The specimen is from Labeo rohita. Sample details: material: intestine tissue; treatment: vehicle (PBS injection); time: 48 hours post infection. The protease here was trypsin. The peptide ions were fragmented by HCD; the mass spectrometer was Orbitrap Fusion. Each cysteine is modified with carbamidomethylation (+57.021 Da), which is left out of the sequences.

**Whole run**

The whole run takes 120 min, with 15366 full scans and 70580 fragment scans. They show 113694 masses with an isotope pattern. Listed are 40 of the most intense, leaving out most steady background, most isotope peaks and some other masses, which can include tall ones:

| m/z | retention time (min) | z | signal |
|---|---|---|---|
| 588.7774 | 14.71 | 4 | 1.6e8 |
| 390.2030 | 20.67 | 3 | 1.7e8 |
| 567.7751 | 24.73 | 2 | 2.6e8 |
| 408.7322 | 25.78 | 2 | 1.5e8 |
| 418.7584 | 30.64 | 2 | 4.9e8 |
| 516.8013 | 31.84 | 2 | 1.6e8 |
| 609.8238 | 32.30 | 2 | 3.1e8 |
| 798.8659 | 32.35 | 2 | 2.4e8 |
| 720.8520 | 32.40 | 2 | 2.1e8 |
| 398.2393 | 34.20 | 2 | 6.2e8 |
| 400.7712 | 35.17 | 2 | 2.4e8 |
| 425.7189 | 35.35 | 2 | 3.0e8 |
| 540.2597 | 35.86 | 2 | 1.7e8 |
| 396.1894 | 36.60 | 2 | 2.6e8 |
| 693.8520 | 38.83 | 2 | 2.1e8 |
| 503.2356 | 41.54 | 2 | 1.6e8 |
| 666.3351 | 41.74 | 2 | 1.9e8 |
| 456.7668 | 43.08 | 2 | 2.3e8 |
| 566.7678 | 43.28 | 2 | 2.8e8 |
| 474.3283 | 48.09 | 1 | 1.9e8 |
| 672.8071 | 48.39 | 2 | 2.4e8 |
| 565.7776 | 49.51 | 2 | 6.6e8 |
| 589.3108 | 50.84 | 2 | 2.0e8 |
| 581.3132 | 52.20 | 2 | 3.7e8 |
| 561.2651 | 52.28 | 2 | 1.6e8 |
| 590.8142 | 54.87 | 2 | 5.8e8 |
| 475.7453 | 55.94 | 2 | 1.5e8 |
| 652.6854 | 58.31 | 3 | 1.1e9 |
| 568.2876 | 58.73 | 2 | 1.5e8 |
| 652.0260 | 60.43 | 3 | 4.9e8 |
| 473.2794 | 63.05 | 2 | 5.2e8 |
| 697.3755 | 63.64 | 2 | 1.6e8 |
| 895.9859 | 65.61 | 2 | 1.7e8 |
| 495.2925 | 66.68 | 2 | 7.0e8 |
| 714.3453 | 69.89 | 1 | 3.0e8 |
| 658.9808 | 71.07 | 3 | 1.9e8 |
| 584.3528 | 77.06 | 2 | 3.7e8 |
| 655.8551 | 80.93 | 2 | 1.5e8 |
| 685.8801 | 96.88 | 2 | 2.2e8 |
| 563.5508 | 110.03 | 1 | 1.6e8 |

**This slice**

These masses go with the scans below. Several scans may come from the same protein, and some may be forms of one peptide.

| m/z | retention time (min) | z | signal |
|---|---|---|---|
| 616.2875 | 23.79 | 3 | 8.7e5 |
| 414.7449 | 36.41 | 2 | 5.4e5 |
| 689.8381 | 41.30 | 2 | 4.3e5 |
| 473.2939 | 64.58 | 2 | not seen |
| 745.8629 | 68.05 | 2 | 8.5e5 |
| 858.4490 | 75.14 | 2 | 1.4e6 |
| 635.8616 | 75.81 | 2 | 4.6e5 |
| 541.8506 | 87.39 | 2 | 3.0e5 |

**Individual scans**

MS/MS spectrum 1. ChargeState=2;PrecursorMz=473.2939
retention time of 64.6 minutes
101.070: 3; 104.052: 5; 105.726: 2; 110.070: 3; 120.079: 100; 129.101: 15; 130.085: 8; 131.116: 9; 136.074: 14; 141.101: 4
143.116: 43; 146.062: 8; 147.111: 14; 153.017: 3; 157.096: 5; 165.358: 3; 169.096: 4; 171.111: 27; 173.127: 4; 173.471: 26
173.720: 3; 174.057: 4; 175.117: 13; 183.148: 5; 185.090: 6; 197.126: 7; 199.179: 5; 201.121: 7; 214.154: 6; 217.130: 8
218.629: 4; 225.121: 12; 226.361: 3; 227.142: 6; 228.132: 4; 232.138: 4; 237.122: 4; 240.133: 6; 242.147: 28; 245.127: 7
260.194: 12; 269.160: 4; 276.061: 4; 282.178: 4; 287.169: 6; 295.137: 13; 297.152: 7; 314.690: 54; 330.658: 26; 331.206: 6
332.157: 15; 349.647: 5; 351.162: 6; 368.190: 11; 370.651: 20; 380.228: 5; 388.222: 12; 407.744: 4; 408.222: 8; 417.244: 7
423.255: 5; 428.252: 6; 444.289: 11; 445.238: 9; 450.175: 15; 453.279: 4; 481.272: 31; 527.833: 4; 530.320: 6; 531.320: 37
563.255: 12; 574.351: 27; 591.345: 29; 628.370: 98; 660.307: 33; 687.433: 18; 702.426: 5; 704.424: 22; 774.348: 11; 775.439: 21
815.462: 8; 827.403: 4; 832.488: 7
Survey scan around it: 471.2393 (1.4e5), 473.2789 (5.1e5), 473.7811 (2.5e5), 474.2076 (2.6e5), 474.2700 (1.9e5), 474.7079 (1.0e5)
Proposed peptides:
1. IQLPAYLK - 99%
Assigned peaks:
m/z 101.070: Q immonium
m/z 129.101: y1-H2O
m/z 130.085: y1-NH3
m/z 136.074: Y immonium
m/z 147.111: y1
m/z 214.154: a2
m/z 225.121: b2-NH3
m/z 242.147: b2
m/z 260.194: y2
m/z 423.255: y3
m/z 591.345: y5
m/z 704.424: y6
m/z 815.462: y7-NH3
m/z 832.488: y7

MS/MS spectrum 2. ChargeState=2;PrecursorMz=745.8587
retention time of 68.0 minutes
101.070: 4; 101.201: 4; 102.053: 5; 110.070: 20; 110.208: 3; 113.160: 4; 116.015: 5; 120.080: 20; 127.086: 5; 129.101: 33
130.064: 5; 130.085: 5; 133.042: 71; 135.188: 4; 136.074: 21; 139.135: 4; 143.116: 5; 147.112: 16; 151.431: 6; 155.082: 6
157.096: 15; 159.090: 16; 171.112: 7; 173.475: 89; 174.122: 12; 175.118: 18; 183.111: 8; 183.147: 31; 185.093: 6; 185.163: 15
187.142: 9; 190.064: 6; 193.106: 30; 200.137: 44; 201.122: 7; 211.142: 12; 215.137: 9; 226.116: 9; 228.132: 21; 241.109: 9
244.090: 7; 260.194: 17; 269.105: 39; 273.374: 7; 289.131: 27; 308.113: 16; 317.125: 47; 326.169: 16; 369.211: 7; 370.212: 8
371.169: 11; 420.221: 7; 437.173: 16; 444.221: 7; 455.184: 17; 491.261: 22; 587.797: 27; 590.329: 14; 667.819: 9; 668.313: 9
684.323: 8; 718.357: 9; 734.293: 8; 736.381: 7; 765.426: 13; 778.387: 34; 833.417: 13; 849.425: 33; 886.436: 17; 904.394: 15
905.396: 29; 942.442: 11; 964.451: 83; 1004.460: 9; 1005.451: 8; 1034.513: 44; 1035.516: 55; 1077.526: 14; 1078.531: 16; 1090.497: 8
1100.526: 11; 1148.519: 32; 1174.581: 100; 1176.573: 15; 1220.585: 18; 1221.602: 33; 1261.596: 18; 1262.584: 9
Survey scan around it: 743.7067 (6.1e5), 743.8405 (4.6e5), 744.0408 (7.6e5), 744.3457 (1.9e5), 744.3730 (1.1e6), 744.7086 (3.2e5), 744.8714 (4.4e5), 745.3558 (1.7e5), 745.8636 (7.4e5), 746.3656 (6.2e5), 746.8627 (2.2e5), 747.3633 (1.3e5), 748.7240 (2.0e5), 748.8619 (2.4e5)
Proposed peptides:
1. VGCPIDAGMVACLK - 99%
Assigned peaks:
m/z 129.101: a2
m/z 130.085: y1-NH3
m/z 133.042: C(cam) immonium
m/z 147.112: y1
m/z 157.096: b2
m/z 244.090: internal DAG
m/z 260.194: y2
m/z 289.131: a3
m/z 317.125: b3
m/z 326.169: internal PID
m/z 371.169: internal CPI
m/z 420.221: y3
m/z 444.221: internal VACL
m/z 491.261: y4
m/z 587.797: y11++
m/z 590.329: y5
m/z 667.819: y12++
m/z 778.387: y7
m/z 849.425: y8
m/z 964.451: y9
m/z 1077.526: y10
m/z 1078.531: y10 iso1
m/z 1174.581: y11

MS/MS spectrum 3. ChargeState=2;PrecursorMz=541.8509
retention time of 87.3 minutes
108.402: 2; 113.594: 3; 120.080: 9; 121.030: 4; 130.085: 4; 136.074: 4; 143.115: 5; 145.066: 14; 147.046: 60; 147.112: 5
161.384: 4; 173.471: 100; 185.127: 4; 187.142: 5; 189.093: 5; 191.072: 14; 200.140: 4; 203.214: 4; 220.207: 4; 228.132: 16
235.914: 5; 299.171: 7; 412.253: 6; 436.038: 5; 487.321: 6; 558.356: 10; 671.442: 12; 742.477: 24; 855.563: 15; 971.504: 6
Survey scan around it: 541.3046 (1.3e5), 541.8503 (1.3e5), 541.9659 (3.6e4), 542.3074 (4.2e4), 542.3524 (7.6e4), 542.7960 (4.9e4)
Proposed peptides:
1. AGVLALANLLK - 99%
Assigned peaks:
m/z 130.085: y1-NH3
m/z 147.112: y1
m/z 200.140: a3
m/z 228.132: b3
m/z 299.171: internal LAN
m/z 412.253: b5
m/z 487.321: y4
m/z 558.356: y5
m/z 671.442: y6
m/z 742.477: y7
m/z 855.563: y8

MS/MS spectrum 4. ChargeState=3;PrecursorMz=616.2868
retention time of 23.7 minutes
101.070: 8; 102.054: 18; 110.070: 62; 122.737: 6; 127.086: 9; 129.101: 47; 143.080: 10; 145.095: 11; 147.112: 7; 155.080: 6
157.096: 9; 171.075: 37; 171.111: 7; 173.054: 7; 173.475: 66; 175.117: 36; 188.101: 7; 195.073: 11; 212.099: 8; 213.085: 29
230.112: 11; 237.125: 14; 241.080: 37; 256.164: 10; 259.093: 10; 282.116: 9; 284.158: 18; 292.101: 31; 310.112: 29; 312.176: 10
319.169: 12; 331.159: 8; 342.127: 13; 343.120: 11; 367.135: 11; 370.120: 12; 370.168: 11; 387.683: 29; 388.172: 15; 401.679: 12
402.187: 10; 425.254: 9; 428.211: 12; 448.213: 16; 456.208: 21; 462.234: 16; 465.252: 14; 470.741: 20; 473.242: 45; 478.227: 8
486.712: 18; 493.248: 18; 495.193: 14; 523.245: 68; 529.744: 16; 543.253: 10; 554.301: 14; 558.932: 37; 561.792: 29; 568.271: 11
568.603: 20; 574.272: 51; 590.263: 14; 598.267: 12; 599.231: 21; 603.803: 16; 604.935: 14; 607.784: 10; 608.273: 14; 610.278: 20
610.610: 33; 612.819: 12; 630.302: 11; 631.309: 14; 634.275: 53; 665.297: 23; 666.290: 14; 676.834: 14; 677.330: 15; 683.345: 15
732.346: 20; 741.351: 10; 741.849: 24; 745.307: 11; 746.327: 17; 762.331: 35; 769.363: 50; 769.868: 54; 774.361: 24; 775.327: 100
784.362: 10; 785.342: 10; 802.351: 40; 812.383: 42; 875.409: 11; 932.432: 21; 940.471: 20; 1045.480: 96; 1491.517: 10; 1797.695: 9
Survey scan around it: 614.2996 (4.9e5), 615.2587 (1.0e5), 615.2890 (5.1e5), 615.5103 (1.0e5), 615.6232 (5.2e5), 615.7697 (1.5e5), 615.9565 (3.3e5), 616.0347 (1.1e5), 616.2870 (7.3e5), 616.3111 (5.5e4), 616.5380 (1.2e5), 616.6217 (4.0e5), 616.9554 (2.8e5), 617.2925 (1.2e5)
Proposed peptides: none found

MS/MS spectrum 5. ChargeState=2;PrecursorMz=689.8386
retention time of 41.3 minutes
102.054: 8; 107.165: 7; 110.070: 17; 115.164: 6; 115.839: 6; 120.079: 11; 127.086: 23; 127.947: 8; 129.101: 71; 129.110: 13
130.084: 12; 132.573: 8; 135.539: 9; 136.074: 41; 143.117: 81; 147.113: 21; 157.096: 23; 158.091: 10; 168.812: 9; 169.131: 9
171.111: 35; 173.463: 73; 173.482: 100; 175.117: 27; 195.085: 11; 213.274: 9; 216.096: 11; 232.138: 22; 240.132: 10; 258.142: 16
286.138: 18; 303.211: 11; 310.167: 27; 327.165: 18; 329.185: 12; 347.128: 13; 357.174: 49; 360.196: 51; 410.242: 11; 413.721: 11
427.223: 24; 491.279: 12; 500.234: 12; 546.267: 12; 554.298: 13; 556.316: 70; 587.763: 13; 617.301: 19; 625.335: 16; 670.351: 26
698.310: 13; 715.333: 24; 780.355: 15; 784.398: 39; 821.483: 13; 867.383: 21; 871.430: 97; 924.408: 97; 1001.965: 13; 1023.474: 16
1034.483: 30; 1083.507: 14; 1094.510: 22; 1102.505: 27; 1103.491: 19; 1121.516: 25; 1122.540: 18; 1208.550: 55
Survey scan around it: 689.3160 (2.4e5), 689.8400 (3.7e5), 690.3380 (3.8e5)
Proposed peptides:
1. GISSYSNNPVGAGR - 99%
Assigned peaks:
m/z 136.074: Y immonium
m/z 143.117: a2
m/z 158.091: y1-NH3
m/z 171.111: b2
m/z 175.117: y1
m/z 232.138: y2
m/z 240.132: b3-H2O
m/z 258.142: b3
m/z 327.165: b4-H2O
m/z 360.196: y4
m/z 556.316: y6
m/z 670.351: y7
m/z 784.398: y8
m/z 871.430: y9
m/z 1034.483: y10
m/z 1121.516: y11
m/z 1208.550: y12

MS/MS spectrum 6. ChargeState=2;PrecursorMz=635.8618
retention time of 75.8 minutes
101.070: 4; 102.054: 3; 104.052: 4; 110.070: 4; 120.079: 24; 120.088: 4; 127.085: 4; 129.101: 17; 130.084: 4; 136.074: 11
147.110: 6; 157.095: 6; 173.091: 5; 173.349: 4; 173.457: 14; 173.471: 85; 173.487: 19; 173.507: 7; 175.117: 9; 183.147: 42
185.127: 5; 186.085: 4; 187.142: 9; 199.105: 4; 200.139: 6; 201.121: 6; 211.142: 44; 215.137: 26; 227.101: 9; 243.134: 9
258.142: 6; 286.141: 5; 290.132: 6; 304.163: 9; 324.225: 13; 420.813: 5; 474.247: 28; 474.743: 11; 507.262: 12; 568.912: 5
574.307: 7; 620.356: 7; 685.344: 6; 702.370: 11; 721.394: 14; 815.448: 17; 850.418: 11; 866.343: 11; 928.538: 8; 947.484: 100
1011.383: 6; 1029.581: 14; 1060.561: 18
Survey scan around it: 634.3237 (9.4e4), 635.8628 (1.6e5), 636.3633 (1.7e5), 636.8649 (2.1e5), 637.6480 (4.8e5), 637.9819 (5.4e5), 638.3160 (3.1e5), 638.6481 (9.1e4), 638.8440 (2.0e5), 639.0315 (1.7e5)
Proposed peptides:
1. LPLPETIGGFAR - 99%
Assigned peaks:
m/z 102.054: E immonium
m/z 120.079: F immonium
m/z 175.117: y1
m/z 183.147: a2
m/z 187.142: internal TI-CO
m/z 199.105: internal PE-CO
m/z 211.142: b2
m/z 215.137: internal TI
m/z 227.101: internal PE
m/z 324.225: b3
m/z 474.247: y9++
m/z 507.262: y5
m/z 721.394: y7
m/z 947.484: y9
m/z 1060.561: y10

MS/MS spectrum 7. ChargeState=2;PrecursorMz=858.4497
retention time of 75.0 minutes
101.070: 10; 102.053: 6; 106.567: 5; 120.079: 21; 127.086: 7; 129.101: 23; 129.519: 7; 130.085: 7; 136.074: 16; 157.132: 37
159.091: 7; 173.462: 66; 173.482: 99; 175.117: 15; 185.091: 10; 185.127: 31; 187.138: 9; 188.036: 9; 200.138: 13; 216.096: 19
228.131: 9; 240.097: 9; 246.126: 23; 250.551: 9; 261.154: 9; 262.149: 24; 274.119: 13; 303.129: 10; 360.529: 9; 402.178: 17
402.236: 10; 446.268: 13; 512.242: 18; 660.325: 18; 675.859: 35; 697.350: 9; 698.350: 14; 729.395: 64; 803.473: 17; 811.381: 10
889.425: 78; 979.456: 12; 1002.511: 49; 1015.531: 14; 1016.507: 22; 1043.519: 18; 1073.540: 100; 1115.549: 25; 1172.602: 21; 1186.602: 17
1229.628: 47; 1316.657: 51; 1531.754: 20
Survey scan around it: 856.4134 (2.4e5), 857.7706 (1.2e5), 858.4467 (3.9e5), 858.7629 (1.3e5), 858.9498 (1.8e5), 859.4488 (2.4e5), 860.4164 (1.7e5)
Proposed peptides:
1. AISQSGVALCPWAISR - 99%
Assigned peaks:
m/z 101.070: Q immonium
m/z 157.132: a2
m/z 159.091: W immonium
m/z 175.117: y1
m/z 185.127: b2
m/z 216.096: internal SQ
m/z 228.131: internal GVA
m/z 246.126: internal LC-CO
m/z 262.149: y2
m/z 274.119: internal LC
m/z 303.129: internal SQS
m/z 446.268: y4
m/z 697.350: b8-NH3
m/z 729.395: y6
m/z 889.425: y7
m/z 1002.511: y8
m/z 1073.540: y9
m/z 1172.602: y10
m/z 1229.628: y11
m/z 1316.657: y12
m/z 1531.754: y14

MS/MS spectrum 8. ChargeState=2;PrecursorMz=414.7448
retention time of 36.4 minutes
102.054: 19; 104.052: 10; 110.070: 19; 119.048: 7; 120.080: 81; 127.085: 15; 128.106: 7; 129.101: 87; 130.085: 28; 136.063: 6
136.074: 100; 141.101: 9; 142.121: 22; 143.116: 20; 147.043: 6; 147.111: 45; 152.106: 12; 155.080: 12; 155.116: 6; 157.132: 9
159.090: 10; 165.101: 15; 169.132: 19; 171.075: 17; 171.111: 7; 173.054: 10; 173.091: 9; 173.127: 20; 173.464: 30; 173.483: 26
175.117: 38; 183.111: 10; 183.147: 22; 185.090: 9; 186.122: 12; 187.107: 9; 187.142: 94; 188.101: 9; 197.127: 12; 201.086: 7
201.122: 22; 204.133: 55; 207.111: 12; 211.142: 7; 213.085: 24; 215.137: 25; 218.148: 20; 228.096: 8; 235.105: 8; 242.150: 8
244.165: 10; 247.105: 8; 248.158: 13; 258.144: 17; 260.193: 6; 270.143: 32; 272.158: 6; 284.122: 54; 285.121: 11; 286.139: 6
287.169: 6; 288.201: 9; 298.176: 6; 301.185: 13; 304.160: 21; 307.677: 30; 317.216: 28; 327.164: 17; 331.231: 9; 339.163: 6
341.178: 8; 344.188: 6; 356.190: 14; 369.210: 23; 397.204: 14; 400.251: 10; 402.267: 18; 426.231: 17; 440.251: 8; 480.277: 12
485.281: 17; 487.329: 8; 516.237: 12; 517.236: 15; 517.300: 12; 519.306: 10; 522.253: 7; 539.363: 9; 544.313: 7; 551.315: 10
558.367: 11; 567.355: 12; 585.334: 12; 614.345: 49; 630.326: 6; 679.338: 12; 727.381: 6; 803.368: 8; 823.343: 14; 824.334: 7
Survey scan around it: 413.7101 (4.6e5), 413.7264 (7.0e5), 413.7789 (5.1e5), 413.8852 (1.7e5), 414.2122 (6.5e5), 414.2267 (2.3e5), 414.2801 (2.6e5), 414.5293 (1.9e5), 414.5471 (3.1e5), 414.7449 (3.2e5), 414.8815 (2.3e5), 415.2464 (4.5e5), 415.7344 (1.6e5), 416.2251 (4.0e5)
Proposed peptides:
1. LTPDAIAK - 99%
Assigned peaks:
m/z 129.101: y1-H2O
m/z 130.085: y1-NH3
m/z 147.111: y1
m/z 187.142: a2
m/z 197.127: b2-H2O
m/z 201.122: y2-NH3
m/z 215.137: b2
m/z 218.148: y2
m/z 284.122: internal PDA
m/z 307.677: y6++
m/z 331.231: y3
m/z 397.204: internal PDAI
m/z 402.267: y4
m/z 614.345: y6

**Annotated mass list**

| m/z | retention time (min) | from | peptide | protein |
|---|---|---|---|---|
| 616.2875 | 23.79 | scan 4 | unknown | - |
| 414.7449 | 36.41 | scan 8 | LTPDAIAK | RNA transcription, translation and transport factor protein (A0A498LP40) |
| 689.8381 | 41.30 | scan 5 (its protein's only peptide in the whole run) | GISSYSNNPVGAGR | Ectonucleoside triphosphate diphosphohydrolase 1 (A0A498LMR9) (rests on one peptide) |
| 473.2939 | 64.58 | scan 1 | IQLPAYLK | CDGSH iron-sulfur domain-containing protein 2 (A0ABQ8N0D2) |
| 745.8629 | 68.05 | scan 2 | VGCPIDAGMVACLK | Carboxylic ester hydrolase (A0A498LM16) |
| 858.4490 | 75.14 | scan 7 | AISQSGVALCPWAISR | Carboxylic ester hydrolase (A0A498LM16) |
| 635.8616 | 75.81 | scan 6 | LPLPETIGGFAR | CDGSH iron-sulfur domain-containing protein 2 (A0ABQ8N0D2) |
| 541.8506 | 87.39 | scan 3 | AGVLALANLLK | RNA transcription, translation and transport factor protein (A0A498LP40) |

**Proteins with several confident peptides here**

- Scans 1 and 6: 2 peptides of CDGSH iron-sulfur domain-containing protein 2 (H4Q32_004968, A0ABQ8N0D2). These scans cover residues 12-19 and 21-32 of its 133 residues.
- Scans 2 and 7: 2 peptides of Carboxylic ester hydrolase (ROHU_029358, A0A498LM16). These scans cover residues 163-178 and 191-204 of its 481 residues.
- Scans 3 and 8: 2 peptides of RNA transcription, translation and transport factor protein (ROHU_011375, A0A498LP40). These scans cover residues 130-140 and 162-169 of its 242 residues.